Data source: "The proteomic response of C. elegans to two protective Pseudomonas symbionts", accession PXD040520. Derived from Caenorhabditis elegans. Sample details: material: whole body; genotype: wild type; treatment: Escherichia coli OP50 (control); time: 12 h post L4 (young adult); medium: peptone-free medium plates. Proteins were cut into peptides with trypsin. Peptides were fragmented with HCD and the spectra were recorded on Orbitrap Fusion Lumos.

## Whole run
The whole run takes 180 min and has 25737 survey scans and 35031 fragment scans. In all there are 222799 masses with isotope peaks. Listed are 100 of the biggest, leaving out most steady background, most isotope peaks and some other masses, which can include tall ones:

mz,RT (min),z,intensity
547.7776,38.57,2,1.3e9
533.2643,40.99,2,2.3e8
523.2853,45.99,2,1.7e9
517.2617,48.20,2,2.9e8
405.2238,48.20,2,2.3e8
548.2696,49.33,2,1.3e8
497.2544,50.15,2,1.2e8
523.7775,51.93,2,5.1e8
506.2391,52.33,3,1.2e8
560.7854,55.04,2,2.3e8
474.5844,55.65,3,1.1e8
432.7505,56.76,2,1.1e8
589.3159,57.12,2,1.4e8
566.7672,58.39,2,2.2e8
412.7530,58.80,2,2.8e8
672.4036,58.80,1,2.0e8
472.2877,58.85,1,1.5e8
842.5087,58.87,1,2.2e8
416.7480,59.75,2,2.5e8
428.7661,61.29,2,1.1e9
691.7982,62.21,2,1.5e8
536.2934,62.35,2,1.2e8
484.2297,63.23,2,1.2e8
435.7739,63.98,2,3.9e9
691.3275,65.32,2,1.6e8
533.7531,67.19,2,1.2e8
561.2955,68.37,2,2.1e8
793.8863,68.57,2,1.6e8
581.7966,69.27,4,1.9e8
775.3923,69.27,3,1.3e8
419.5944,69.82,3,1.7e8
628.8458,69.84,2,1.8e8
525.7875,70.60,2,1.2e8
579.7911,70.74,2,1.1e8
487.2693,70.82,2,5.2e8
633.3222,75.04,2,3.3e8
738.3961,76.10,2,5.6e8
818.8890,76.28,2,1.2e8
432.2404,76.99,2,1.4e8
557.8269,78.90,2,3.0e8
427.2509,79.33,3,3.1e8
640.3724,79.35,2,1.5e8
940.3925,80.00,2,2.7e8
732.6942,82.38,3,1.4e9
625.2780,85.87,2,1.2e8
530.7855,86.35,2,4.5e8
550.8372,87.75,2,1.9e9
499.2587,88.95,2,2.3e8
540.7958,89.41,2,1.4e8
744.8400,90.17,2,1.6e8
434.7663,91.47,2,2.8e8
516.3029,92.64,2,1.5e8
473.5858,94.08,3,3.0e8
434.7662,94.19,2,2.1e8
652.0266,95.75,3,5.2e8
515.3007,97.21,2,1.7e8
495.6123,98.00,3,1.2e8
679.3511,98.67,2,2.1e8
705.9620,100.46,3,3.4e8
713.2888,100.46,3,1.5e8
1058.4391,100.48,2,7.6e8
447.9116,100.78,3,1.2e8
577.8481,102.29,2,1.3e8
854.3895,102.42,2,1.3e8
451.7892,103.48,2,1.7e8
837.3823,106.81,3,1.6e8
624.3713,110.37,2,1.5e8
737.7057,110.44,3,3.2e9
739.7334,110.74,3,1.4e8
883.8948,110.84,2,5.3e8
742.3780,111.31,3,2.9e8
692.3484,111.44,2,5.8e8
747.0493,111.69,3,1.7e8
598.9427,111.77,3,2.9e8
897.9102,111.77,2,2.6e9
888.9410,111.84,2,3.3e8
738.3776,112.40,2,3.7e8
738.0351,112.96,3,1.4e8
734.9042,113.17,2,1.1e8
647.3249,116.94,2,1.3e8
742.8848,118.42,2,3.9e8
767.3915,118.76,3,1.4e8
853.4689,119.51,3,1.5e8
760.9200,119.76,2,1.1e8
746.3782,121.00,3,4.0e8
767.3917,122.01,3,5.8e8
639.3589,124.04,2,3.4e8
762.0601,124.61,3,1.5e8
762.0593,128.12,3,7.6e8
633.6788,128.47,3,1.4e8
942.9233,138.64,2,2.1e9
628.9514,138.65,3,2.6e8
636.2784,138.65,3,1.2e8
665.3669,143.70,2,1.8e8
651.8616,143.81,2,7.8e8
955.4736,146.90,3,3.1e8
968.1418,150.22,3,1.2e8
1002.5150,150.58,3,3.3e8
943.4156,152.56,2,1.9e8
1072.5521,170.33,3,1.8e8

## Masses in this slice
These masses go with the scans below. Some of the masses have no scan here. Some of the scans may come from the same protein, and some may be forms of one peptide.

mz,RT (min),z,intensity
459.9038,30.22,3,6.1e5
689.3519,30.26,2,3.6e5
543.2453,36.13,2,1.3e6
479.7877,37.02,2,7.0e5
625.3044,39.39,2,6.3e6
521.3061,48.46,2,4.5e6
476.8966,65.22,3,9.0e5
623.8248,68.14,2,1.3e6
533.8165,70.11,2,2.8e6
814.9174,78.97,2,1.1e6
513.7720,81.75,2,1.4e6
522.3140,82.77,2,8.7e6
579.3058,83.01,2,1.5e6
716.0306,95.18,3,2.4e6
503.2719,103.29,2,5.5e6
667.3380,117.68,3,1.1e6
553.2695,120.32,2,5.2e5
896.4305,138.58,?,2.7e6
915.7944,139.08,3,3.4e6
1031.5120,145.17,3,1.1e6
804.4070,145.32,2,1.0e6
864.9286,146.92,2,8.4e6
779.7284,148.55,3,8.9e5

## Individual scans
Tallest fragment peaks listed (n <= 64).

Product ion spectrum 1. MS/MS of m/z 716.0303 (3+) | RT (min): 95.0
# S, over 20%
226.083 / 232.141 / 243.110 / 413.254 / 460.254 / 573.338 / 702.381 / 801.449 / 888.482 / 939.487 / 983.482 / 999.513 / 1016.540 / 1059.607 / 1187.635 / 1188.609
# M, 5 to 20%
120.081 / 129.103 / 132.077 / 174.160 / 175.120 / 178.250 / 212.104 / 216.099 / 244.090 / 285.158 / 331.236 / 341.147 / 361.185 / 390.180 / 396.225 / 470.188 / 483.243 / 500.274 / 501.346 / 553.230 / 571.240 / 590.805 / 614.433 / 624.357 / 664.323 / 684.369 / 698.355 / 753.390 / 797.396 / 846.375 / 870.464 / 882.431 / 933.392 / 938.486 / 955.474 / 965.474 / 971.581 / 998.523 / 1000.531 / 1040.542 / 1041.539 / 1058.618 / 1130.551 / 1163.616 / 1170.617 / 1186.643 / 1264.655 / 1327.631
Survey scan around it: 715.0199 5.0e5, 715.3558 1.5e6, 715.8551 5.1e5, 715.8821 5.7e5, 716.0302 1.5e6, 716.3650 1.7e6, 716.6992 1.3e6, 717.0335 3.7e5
Rank 1: KQGVPNEETFQSVELVEGR
Match confidence: high, 99%
Peak assignments: y1 +R (175.12), y2 +G (232.14), y3 +E (361.19), y4 +V (460.25), y5 +L (573.34), y6 +E (702.38), y7 +V (801.45), y8 +S (888.48), y9 +Q (1016.54), y10 +F (1163.62), y11 +T (1264.66), b4 (413.25), b6 +PN (624.36), b7 +E (753.39), b8 +E (882.43), b9 +T (983.48), b10 +F (1130.55), y6-H2O (684.37), y8-H2O (870.46), y9-H2O (998.52), y9-NH3 (999.51), b2-H2O^2+ (120.08), b4-NH3 (396.23), b9-H2O (965.47), b9-H2O^2+ (483.24), b12-H2O (1327.63), b12-H2O^2+ (664.32), PN internal (212.10), QS internal (216.10), QGV internal (285.16), PNE internal (341.15), PNEE internal (470.19), PNEET internal (571.24)

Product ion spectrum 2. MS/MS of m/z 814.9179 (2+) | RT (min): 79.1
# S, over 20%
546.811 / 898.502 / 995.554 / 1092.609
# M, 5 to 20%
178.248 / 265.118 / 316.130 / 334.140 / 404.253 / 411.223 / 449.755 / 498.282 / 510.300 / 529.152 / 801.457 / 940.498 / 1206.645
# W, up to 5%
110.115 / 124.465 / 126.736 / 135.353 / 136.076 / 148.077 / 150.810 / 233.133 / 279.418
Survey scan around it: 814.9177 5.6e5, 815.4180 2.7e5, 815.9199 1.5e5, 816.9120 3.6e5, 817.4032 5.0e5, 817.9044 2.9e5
Rank 1: YTSANPPPPTELVSR
Match confidence: fairly high, 90%
Peak assignments: y7 (801.46), y8 +P (898.50), y8^2+ (449.76), y9 +P (995.55), y9^2+ (498.28), y10 +P (1092.61), y10^2+ (546.81), y11 +N (1206.65), b2 +YT (265.12), b3-H2O (334.14), immonium Y (136.08)

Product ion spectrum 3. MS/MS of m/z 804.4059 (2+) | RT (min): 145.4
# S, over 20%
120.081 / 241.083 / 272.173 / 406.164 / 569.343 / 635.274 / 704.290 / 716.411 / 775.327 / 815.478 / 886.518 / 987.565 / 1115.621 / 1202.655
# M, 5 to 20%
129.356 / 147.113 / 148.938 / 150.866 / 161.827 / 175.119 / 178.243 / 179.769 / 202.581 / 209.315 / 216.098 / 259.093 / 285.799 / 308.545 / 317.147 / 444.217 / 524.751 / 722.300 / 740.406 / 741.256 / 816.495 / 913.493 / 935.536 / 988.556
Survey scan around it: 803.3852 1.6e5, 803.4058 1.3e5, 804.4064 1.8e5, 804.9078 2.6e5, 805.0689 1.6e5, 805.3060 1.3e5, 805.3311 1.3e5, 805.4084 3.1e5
Rank 1: (ac)-SEFSQTAVFPSLPR
Match confidence: high, 99%
Peak assignments: y1 +R (175.12), y2 +P (272.17), y5 +PSL (569.34), y6 +F (716.41), y7 +V (815.48), y8 +A (886.52), y9 +T (987.57), y10 +Q (1115.62), y11 +S (1202.66), b2 +(ac)-SE (259.09), b3 +F (406.16), b6 +SQT (722.30), b2-H2O (241.08), b6-H2O (704.29), b7-H2O (775.33), SQ internal (216.10), SQT internal (317.15), immonium F (120.08)

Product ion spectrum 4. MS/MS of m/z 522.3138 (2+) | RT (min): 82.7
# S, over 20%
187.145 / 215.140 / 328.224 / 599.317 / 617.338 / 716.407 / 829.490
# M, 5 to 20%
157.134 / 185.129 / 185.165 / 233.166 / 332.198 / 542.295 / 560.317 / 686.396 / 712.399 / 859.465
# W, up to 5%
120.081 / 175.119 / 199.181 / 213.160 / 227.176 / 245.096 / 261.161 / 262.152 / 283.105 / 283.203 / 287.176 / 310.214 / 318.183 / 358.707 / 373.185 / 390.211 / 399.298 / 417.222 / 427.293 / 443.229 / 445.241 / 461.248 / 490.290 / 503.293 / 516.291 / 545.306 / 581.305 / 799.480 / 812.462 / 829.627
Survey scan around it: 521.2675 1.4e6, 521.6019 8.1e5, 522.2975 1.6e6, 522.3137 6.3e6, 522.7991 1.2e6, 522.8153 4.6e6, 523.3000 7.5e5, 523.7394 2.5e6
Rank 1: TLLVGGLQSR
Match confidence: high, 99%
Peak assignments: y1 +R (175.12), y2 +S (262.15), y3 +Q (390.21), y4 +L (503.29), y5 +G (560.32), y6 +G (617.34), y7 +V (716.41), y7^2+ (358.71), y8 +L (829.49), b2 +TL (215.14), b3 +L (328.22), b4 +V (427.29), y3-NH3 (373.19), y8-NH3 (812.46), b3-H2O (310.21), a2 (187.15), a4 (399.30), LV-CO internal (185.17), LL-CO internal (199.18), LV internal (213.16), LL internal (227.18)

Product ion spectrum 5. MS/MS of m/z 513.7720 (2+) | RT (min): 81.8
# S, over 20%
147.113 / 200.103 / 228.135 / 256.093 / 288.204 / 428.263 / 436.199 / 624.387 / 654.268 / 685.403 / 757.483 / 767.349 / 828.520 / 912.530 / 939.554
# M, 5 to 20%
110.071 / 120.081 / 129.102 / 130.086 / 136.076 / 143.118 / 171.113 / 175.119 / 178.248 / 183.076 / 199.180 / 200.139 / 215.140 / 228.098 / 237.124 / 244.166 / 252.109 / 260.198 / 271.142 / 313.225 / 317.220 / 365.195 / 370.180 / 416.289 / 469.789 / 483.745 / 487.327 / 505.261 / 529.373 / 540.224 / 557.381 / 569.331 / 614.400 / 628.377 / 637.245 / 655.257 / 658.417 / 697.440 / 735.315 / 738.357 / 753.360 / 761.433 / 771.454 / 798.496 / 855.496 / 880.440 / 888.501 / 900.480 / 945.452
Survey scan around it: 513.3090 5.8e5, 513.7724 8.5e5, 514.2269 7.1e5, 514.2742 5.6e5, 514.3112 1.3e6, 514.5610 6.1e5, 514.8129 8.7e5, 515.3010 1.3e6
Rank 1: (+26)-DNFHNLLK
Match confidence: medium, 80%
Not ruled out: none of these [very low, 20%]
Peak assignments: y1 +K (147.11), y2 +L (260.20), y4 +NL (487.33), y4^2+ (244.17), y5 +H (624.39), y6 +F (771.45), b2 +(+26)-DN (256.09), b4 +FH (540.22), b5 +N (654.27), b6 +L (767.35), b7 +L (880.44), y1-H2O (129.10), y1-NH3 (130.09), b5-NH3 (637.25), a2 (228.10), parent-NH3^2+ (505.26), HNL internal (365.20), immonium H (110.07), immonium F (120.08)

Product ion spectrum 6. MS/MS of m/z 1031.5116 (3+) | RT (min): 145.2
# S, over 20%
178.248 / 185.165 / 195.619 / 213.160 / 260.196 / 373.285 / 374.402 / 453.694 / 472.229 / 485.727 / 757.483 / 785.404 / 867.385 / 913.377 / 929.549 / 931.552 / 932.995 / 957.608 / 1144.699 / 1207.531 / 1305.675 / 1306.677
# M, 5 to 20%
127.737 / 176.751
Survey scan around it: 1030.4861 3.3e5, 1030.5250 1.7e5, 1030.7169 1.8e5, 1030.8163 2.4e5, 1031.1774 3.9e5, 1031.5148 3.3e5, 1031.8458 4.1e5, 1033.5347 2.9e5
Rank 1: unknown

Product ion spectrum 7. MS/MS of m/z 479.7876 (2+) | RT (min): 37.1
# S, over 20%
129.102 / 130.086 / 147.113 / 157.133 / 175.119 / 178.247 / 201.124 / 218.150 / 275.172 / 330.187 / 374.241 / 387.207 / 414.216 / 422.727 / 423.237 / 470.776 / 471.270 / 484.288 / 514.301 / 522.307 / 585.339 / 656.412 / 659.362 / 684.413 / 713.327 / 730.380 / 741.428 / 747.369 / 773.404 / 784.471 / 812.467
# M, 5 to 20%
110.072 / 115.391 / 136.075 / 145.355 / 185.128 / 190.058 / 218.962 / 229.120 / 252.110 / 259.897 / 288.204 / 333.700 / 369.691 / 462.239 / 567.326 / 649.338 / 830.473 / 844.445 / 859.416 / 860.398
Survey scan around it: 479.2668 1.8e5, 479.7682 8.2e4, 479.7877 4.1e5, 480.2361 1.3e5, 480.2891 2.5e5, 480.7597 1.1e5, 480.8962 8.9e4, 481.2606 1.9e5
Rank 1: RDVLTVGAK
Match confidence: high, 99%
Peak assignments: y1 +K (147.11), y2 +A (218.15), y3 +G (275.17), y4 +V (374.24), b4 (484.29), b5 +T (585.34), b6 +V (684.41), b7 +G (741.43), b8 +A (812.47), y1-H2O (129.10), y1-NH3 (130.09), y2-NH3 (201.12), b5-H2O (567.33), b6-H2O^2+ (333.70), a6 (656.41), a8 (784.47), parent-H2O^2+ (470.78), parent-NH3^2+ (471.27)

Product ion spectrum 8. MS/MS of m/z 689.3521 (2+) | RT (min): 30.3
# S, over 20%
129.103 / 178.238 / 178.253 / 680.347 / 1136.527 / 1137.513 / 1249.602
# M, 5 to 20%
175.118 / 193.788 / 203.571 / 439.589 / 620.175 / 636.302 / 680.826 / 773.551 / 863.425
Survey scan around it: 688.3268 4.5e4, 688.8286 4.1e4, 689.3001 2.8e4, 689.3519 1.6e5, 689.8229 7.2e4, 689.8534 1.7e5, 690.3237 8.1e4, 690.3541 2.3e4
Rank 1: KLSGENISTSGER
Match confidence: fairly high, 90%
Peak assignments: y1 +R (175.12), y6 (636.30), y8 +NI (863.43), y11 +SGE (1136.53), y12 +L (1249.60), parent-H2O^2+ (680.35), parent-NH3^2+ (680.83)

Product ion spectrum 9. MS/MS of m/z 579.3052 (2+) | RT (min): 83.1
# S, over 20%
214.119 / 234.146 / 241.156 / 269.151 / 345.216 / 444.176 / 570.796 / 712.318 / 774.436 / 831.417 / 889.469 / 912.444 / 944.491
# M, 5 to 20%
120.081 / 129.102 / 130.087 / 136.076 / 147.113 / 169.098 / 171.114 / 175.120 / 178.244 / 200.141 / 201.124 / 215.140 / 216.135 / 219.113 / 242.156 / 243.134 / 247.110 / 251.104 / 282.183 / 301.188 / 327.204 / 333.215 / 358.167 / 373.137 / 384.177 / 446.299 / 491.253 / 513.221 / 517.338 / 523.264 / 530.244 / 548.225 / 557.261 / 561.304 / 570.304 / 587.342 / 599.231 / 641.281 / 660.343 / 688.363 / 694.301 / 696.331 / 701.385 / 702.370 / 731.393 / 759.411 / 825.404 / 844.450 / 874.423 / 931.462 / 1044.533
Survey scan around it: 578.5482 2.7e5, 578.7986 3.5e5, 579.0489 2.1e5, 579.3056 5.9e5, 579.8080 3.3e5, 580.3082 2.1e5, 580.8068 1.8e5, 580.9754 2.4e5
Rank 1: VNLEDIEPTK
Match confidence: high, 99%
Peak assignments: y1 +K (147.11), y3 +PT (345.22), y5 +IE (587.34), y6 +D (702.37), y7 +E (831.42), y8 +L (944.49), b2 +VN (214.12), b3 +L (327.20), y1-H2O (129.10), y1-NH3 (130.09), parent-H2O^2+ (570.30), parent-NH3^2+ (570.80)

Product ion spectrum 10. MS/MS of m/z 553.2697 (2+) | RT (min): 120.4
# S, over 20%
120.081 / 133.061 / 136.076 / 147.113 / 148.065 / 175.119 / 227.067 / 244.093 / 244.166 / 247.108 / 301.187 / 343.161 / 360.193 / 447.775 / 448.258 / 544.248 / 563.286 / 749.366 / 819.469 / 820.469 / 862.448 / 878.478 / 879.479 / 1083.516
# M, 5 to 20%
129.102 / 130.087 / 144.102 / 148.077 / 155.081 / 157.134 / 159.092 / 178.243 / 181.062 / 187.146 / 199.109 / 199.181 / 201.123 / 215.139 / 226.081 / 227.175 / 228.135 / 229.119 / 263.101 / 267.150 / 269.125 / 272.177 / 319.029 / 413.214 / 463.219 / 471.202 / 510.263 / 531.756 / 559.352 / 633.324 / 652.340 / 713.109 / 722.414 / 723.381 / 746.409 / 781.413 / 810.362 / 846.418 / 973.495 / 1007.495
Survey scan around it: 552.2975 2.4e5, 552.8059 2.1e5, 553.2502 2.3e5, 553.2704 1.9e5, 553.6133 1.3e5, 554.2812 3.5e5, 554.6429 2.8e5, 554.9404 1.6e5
Rank 1: DQLWDFGPK
Match confidence: high, 99%
Peak assignments: y1 +K (147.11), y2 +P (244.17), y3 +G (301.19), y4 +F (448.26), y5 +D (563.29), y6 +W (749.37), y7 +L (862.45), b2 +DQ (244.09), y1-H2O (129.10), y1-NH3 (130.09), b2-H2O (226.08), b2-NH3 (227.07), immonium F (120.08), immonium W (159.09)

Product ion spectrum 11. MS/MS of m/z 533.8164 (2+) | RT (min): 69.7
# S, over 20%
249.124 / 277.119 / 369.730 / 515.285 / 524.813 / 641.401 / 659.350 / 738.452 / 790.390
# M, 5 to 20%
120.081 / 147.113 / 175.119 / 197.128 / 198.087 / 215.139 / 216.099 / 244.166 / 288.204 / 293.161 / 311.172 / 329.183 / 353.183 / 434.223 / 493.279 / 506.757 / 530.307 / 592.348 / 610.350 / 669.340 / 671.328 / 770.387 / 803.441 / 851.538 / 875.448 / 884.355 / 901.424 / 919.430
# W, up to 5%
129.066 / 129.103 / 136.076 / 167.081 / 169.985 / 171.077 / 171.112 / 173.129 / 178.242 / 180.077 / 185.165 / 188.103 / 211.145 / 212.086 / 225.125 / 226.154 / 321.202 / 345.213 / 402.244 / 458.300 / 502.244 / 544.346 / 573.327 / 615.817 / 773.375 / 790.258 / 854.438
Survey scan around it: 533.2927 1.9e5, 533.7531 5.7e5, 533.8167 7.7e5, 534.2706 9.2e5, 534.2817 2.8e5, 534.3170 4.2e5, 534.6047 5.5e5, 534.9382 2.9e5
Rank 1: QSLPPGIQVK
Match confidence: high, 99%
Peak assignments: y1 +K (147.11), y5 (544.35), y6 +P (641.40), y6^2+ (321.20), y7 +P (738.45), y7^2+ (369.73), y8 +L (851.54), b2 +QS (216.10), b3 +L (329.18), y1-H2O (129.10), b2-H2O (198.09), b3-H2O (311.17), b8-H2O (803.44), a2 (188.10), parent-H2O^2+ (524.81), PPGIQ internal (493.28), PPGIQV internal (592.35)

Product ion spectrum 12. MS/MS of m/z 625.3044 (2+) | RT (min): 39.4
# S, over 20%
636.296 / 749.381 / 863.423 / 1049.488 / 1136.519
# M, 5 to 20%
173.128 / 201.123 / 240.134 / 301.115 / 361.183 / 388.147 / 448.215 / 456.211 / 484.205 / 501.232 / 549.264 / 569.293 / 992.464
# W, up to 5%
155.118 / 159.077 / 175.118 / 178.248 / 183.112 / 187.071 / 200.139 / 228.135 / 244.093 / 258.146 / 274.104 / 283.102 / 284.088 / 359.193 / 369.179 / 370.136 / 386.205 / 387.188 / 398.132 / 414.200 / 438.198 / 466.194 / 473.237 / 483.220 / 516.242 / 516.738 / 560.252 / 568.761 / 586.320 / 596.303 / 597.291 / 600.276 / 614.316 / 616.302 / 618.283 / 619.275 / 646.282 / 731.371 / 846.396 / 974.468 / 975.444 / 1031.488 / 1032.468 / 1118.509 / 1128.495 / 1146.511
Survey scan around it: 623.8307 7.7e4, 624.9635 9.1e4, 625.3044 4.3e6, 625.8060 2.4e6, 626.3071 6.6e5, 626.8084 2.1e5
Relative to scan 8, the neutral mass is about 128.10 Da lighter. The peaks in common include that scan's y1, y6, y8 and y11.
Rank 1: LSGENISTSGER
Match confidence: high, 99%
Peak assignments: y1 +R (175.12), y3 +GE (361.18), y4 +S (448.22), y5 +T (549.26), y6 +S (636.30), y7 +I (749.38), y8 +N (863.42), y9 +E (992.46), y10 +G (1049.49), y11 +S (1136.52), y11^2+ (568.76), b2 +LS (201.12), b3 +G (258.15), b4 +E (387.19), b5 +N (501.23), b6 +I (614.32), y6-H2O (618.28), y6-NH3 (619.28), y7-H2O (731.37), y8-NH3 (846.40), y9-NH3 (975.44), y10-NH3 (1032.47), y10-H2O^2+ (516.24), y10-NH3^2+ (516.74), y11-H2O (1118.51), y11-NH3^2+ (560.25), b2-H2O (183.11), b3-H2O (240.13), b4-H2O (369.18), b5-H2O (483.22), b5-NH3 (484.21), b6-H2O (596.30), b6-NH3 (597.29), a2 (173.13), a4 (359.19), a5 (473.24), a6 (586.32), parent-H2O^2+ (616.30), GE-CO internal (159.08), GE internal (187.07), NI-CO internal (200.14), NI internal (228.14), EN internal (244.09), SGE internal (274.10), GEN-H2O internal (283.10), GEN internal (301.12), SGEN internal (388.15), GENI internal (414.20)

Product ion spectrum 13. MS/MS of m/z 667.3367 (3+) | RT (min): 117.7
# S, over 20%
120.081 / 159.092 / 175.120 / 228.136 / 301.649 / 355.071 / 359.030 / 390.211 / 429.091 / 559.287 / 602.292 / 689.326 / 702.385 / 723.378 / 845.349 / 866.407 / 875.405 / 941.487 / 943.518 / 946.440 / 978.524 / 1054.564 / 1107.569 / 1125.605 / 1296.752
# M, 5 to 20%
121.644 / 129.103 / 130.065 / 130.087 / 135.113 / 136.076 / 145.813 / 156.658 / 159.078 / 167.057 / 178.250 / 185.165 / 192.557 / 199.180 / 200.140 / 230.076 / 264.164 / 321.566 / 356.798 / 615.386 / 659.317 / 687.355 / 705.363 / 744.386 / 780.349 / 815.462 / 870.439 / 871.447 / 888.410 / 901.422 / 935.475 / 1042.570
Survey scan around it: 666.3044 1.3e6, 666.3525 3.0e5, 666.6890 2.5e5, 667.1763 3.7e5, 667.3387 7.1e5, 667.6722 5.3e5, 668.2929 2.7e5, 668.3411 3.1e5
Rank 1: GVAHTGSIFALAWSPDQSR
Match confidence: high, 99%
Peak assignments: y1 +R (175.12), y3 +QS (390.21), y5 +PD (602.29), y5^2+ (301.65), y6 +S (689.33), y7 +W (875.41), y8 +A (946.44), b3 +GVA (228.14), b8 (723.38), b9 +F (870.44), b10 +A (941.49), b11 +L (1054.56), b12 +A (1125.61), y12-NH3^2+ (687.36), b8-H2O (705.36), a2 (129.10), a3 (200.14), TG internal (159.08), immonium F (120.08), immonium W (159.09), b9 iso1 (871.45)

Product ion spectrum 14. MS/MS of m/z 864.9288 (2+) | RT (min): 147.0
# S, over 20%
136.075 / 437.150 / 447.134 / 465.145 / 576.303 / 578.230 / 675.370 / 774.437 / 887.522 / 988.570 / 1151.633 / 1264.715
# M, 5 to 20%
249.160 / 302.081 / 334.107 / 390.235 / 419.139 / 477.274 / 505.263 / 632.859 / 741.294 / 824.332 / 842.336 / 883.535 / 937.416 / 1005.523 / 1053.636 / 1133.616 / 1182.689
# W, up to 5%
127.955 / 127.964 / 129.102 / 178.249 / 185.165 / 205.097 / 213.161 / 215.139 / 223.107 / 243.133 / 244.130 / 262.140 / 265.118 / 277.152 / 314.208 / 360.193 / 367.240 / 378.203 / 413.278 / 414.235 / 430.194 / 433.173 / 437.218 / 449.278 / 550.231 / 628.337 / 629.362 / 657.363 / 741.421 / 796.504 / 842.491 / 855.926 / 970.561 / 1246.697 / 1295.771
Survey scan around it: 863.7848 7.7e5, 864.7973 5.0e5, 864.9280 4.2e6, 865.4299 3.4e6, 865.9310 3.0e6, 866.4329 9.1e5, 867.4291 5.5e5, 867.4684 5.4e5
Rank 1: C(pyrocam)ASYLYTLVVADKDK
Match confidence: medium, 70%
Not ruled out: none of these [very low, 30%]
Peak assignments: y2 +DK (262.14), y3 +K (390.24), y4 +D (505.26), y5 +A (576.30), y6 +V (675.37), y7 +V (774.44), y8 +L (887.52), y9 +T (988.57), y10 +Y (1151.63), y11 +L (1264.72), y11^2+ (632.86), b3 +C(pyrocam)AS (302.08), b4 +Y (465.15), b5 +L (578.23), b6 +Y (741.29), b7 +T (842.34), y1-H2O (129.10), y2-H2O (244.13), y6-H2O (657.36), y9-H2O (970.56), y10-H2O (1133.62), y11-H2O (1246.70), b4-H2O (447.13), b7-H2O (824.33), b8-H2O (937.42), a4 (437.15), a5 (550.23), parent-H2O^2+ (855.93), LV-CO internal (185.17), LV internal (213.16), TL internal (215.14), YT internal (265.12), TLV internal (314.21), LYT-H2O internal (360.19), LYT internal (378.20), TLVV internal (413.28), VADK internal (414.24), ADKD internal (430.19), YTLV internal (477.27), immonium Y (136.08)

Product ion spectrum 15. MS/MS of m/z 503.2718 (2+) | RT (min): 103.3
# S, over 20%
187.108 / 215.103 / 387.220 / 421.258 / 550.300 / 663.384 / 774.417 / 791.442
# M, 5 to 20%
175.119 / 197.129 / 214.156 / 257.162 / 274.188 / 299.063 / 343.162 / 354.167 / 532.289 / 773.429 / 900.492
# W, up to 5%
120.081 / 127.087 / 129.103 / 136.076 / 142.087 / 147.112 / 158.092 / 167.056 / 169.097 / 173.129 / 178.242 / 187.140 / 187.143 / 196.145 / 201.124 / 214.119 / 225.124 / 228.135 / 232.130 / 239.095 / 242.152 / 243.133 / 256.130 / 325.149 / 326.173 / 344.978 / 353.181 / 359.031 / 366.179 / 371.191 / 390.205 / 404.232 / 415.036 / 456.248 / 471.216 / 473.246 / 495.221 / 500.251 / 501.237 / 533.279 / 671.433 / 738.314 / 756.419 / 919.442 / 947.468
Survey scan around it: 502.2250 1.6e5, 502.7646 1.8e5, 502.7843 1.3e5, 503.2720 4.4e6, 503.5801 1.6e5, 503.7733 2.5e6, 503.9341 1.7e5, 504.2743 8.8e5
Rank 1: DVQLEFVR
Match confidence: high, 99%
Peak assignments: y1 +R (175.12), y2 +V (274.19), y3 +F (421.26), y4 +E (550.30), y5 +L (663.38), y6 +Q (791.44), b2 +DV (215.10), b3 +Q (343.16), b4 +L (456.25), y1-NH3 (158.09), y2-NH3 (257.16), y3-NH3 (404.23), y4-H2O (532.29), y4-NH3 (533.28), y6-H2O (773.43), y6-NH3 (774.42), y6-H2O^2+ (387.22), b3-H2O (325.15), a2 (187.11), QL-CO internal (214.16), LE-H2O internal (225.12), VQ internal (228.14), QL internal (242.15), LE internal (243.13), QLE-H2O internal (353.18), QLE internal (371.19), LEF internal (390.21), immonium F (120.08)

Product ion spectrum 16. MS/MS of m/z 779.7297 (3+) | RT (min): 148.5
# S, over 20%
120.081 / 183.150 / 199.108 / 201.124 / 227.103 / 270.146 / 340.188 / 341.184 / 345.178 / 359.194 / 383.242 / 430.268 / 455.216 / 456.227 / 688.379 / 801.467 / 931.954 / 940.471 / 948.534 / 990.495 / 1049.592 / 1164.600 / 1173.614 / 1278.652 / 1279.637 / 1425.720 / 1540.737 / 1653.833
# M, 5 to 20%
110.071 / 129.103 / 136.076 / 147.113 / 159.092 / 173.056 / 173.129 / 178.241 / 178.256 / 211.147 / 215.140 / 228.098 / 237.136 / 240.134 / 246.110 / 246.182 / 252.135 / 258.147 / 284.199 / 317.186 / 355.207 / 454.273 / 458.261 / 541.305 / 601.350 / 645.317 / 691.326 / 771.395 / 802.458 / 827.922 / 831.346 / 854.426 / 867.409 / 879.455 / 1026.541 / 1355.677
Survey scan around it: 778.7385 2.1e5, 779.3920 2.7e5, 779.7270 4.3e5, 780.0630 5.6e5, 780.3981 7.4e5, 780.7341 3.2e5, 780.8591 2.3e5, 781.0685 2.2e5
Rank 1: LSSAVPELDFNDTFLSFAHVK
Match confidence: high, 99%
Peak assignments: y1 +K (147.11), y2 +V (246.18), y3 +H (383.24), y4 +A (454.27), y5 +F (601.35), y6 +S (688.38), y7 +L (801.47), y8 +F (948.53), y9 +T (1049.59), y10 +D (1164.60), y11 +N (1278.65), y12 +F (1425.72), y13 +D (1540.74), y14 +L (1653.83), y16^2+ +PE (940.47), b2 +LS (201.12), b4 +SA (359.19), b5 +V (458.26), y1-H2O (129.10), y16-NH3^2+ (931.95), b3-H2O (270.15), b4-H2O (341.18), a2 (173.13), a5 (430.27), PE-CO internal (199.11), PE internal (227.10), SSA-H2O internal (228.10), HV internal (237.14), SAV-H2O internal (240.13), SSA internal (246.11), SAV internal (258.15), PEL internal (340.19), SSAV internal (345.18), PELD internal (455.22), immonium H (110.07), immonium F (120.08)

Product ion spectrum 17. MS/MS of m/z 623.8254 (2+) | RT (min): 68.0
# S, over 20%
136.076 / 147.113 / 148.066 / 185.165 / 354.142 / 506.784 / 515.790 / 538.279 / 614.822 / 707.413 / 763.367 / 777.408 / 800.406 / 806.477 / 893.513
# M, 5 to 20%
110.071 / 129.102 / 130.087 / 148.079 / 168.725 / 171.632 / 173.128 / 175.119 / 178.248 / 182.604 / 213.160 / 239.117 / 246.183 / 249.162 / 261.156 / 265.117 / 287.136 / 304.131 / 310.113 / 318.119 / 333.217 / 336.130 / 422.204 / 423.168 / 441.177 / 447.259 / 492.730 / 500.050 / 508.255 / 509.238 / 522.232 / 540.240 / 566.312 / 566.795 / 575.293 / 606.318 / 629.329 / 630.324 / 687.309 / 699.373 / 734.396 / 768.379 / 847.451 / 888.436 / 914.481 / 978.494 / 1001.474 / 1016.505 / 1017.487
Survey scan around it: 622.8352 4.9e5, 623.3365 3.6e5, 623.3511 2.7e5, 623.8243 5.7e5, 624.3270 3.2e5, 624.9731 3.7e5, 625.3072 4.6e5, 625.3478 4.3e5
Rank 1: DTHSVFLNSVK
Match confidence: high, 99%
Peak assignments: y1 +K (147.11), y2 +V (246.18), y3 +S (333.22), y4 +N (447.26), y6 +FL (707.41), y7 +V (806.48), y8 +S (893.51), y9^2+ +H (515.79), y10^2+ +T (566.31), b3 +DTH (354.14), b4 +S (441.18), b5 +V (540.24), b6 +F (687.31), b7 +L (800.41), b9 +NS (1001.47), y1-H2O (129.10), y1-NH3 (130.09), y9-H2O^2+ (506.78), b3-H2O (336.13), b4-H2O (423.17), b5-H2O (522.23), b9-NH3^2+ (492.73), parent-H2O^2+ (614.82), TH internal (239.12), immonium H (110.07)

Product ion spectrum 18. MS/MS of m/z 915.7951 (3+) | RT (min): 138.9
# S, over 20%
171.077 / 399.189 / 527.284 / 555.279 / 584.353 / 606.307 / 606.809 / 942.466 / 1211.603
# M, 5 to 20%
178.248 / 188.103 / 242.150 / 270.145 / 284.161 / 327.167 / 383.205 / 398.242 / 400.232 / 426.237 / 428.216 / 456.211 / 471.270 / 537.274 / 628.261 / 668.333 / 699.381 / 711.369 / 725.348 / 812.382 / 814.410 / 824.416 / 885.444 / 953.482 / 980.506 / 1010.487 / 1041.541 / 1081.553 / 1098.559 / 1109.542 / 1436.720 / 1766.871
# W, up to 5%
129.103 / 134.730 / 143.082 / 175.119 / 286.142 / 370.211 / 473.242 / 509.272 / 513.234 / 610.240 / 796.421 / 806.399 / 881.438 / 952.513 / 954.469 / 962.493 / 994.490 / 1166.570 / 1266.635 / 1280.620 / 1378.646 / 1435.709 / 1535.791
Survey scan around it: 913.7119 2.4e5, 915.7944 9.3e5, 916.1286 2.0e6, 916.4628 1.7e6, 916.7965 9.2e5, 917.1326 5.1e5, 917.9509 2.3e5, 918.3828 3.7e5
Rank 1: GVP(ox)GVP(ox)GLDGVP(ox)GLDGVP(ox)GVGADDIAPQR
Match confidence: medium, 70%
Not ruled out: none of these [very low, 30%]
Peak assignments: y1 +R (175.12), y3 +PQ (400.23), y4 +A (471.27), y5 +I (584.35), y6 +D (699.38), y7 +D (814.41), y8 +A (885.44), y9 +G (942.47), y10 +V (1041.54), y11 +G (1098.56), y12 +P(ox) (1211.60), y12^2+ (606.31), b3 +GVP(ox) (270.15), b4 +G (327.17), b5 +V (426.24), b9 (824.42), b10 +G (881.44), b11 +V (980.51), b16 (1435.71), y3-NH3 (383.21), y21-NH3^2+ (1010.49), b9-H2O (806.40), b11-H2O (962.49), a2 (129.10), a3 (242.15), a5 (398.24), a9 (796.42), a11 (952.51), P(ox)G-CO internal (143.08), P(ox)G internal (171.08), P(ox)GL internal (284.16), GLD internal (286.14), P(ox)GLD internal (399.19), P(ox)GLDG internal (456.21), P(ox)GVGAD internal (513.23), P(ox)GLDGV internal (555.28), y12^2+ iso1 (606.81), b16 iso1 (1436.72)

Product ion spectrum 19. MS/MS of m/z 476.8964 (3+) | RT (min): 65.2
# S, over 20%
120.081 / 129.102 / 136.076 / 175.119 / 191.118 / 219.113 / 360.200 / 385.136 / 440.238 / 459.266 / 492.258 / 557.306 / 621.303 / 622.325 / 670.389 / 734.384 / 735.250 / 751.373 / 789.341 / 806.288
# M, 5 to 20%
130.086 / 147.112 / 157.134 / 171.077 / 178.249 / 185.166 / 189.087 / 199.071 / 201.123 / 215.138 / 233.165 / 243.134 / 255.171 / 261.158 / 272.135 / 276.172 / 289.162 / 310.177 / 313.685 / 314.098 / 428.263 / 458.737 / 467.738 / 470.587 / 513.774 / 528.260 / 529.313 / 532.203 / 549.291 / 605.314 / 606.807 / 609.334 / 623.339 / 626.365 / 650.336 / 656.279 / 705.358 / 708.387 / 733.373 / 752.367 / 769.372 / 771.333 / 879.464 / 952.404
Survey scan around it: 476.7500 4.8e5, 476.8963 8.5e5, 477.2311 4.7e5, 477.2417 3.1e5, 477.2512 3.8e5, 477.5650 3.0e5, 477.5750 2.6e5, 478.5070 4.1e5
Rank 1: ESDAFKEYVANR
Match confidence: high, 99%
Peak assignments: y1 +R (175.12), y2 +N (289.16), y3 +A (360.20), y4 +V (459.27), y5 +Y (622.33), y6 +E (751.37), y7 +K (879.46), y7^2+ (440.24), y8^2+ +F (513.77), y9^2+ +A (549.29), y10^2+ +D (606.81), y2-NH3 (272.14), b2-H2O (199.07), b3-H2O (314.10), b4-H2O (385.14), b5-H2O (532.20), b7-H2O (789.34), b8-H2O (952.40), a2 (189.09), AF-CO internal (191.12), AF internal (219.11), FK internal (276.17), immonium F (120.08), immonium Y (136.08)

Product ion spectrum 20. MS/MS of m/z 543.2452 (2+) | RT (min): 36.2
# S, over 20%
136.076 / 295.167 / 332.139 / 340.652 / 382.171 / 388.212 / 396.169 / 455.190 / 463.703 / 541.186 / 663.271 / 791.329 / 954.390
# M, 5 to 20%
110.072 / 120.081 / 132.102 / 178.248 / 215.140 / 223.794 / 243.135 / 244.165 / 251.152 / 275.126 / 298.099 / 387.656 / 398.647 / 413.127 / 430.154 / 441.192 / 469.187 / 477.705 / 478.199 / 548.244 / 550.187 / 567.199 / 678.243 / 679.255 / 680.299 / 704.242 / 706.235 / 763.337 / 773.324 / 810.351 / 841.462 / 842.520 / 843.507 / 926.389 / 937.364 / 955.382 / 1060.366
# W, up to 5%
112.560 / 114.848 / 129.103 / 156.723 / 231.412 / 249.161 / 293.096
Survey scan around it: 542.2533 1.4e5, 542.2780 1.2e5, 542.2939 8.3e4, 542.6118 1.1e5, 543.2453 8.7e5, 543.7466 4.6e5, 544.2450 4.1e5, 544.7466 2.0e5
Rank 1: IHHC(cam)DQYL
Match confidence: high, 99%
Peak assignments: y1 +L (132.10), y2 +Y (295.17), b2 +IH (251.15), b3 +H (388.21), b4 +C(cam) (548.24), b5 +D (663.27), b5^2+ (332.14), b6 +Q (791.33), b6^2+ (396.17), b7 +Y (954.39), b7^2+ (477.71), y7-NH3 (955.38), b6-H2O (773.32), b6-NH3^2+ (387.66), b7-NH3 (937.36), b7-NH3^2+ (469.19), a6 (763.34), HH internal (275.13), HC(cam) internal (298.10), HC(cam)D internal (413.13), HC(cam)DQ internal (541.19), HHC(cam)D internal (550.19), immonium H (110.07), immonium Y (136.08)

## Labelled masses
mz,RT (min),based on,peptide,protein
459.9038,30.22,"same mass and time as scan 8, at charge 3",KLSGENISTSGER,cpn-3
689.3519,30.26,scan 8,KLSGENISTSGER,cpn-3
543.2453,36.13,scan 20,IHHC(cam)DQYL,DUF281 domain-containing protein (B1Q273)
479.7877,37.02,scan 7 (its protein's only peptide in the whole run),RDVLTVGAK,Protein YIPF (C6KRN3) (rests on one peptide)
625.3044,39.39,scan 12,LSGENISTSGER,cpn-3
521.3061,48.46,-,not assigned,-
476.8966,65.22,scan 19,ESDAFKEYVANR,DUF281 domain-containing protein (B1Q273)
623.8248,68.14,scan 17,DTHSVFLNSVK,ostb-1
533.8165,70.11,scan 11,QSLPPGIQVK,rpl-38
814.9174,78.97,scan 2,YTSANPPPPTELVSR,kin-36
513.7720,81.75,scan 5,(+26)-DNFHNLLK (uncertain),"cpn-3, if the peptide is right"
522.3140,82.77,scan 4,TLLVGGLQSR,ostb-1
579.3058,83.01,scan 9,VNLEDIEPTK,kin-36
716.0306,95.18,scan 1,KQGVPNEETFQSVELVEGR,cpn-3
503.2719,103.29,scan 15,DVQLEFVR,ostb-1
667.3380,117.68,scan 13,GVAHTGSIFALAWSPDQSR,aipl-1
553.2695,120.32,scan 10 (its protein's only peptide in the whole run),DQLWDFGPK,eif-2d (rests on one peptide)
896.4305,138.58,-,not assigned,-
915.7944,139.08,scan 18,GVP(ox)GVP(ox)GLDGVP(ox)GLDGVP(ox)GVGADDIAPQR (uncertain),"sqt-1, if the peptide is right"
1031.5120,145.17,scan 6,not assigned,-
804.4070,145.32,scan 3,(ac)-SEFSQTAVFPSLPR,aipl-1
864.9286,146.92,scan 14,C(pyrocam)ASYLYTLVVADKDK (uncertain),"rpl-38, if the peptide is right"
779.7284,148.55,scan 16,LSSAVPELDFNDTFLSFAHVK,emb-4

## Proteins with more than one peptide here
- Scans 1, 8 and 12: 3 peptides of Calponin-homology (CH) domain-containing protein (cpn-3, O01542). These scans cover residues 36-48 and 98-116 of its 142 residues. Scan 5 may belong here too.
- Scans 2 and 9: 2 peptides of Protein kinase domain-containing protein (kin-36, O44561). These scans cover residues 362-371 and 532-546 of its 553 residues.
- Scans 3 and 13: 2 peptides of Anaphase-promoting complex subunit 4-like WD40 domain-containing protein (aipl-1, O17939). These scans cover residues 2-15 and 233-251 of its 600 residues.
- Scans 4, 15 and 17: 3 peptides of Dolichyl-diphosphooligosaccharide--protein glycosyltransferase 48 kDa subunit (ostb-1, P45971). These scans cover residues 34-44, 219-228 and 330-337 of its 445 residues.
- Scans 19 and 20: 2 peptides of DUF281 domain-containing protein (CELE_D1086.10, B1Q273). These scans cover residues 173-184 and 187-194 of its 194 residues.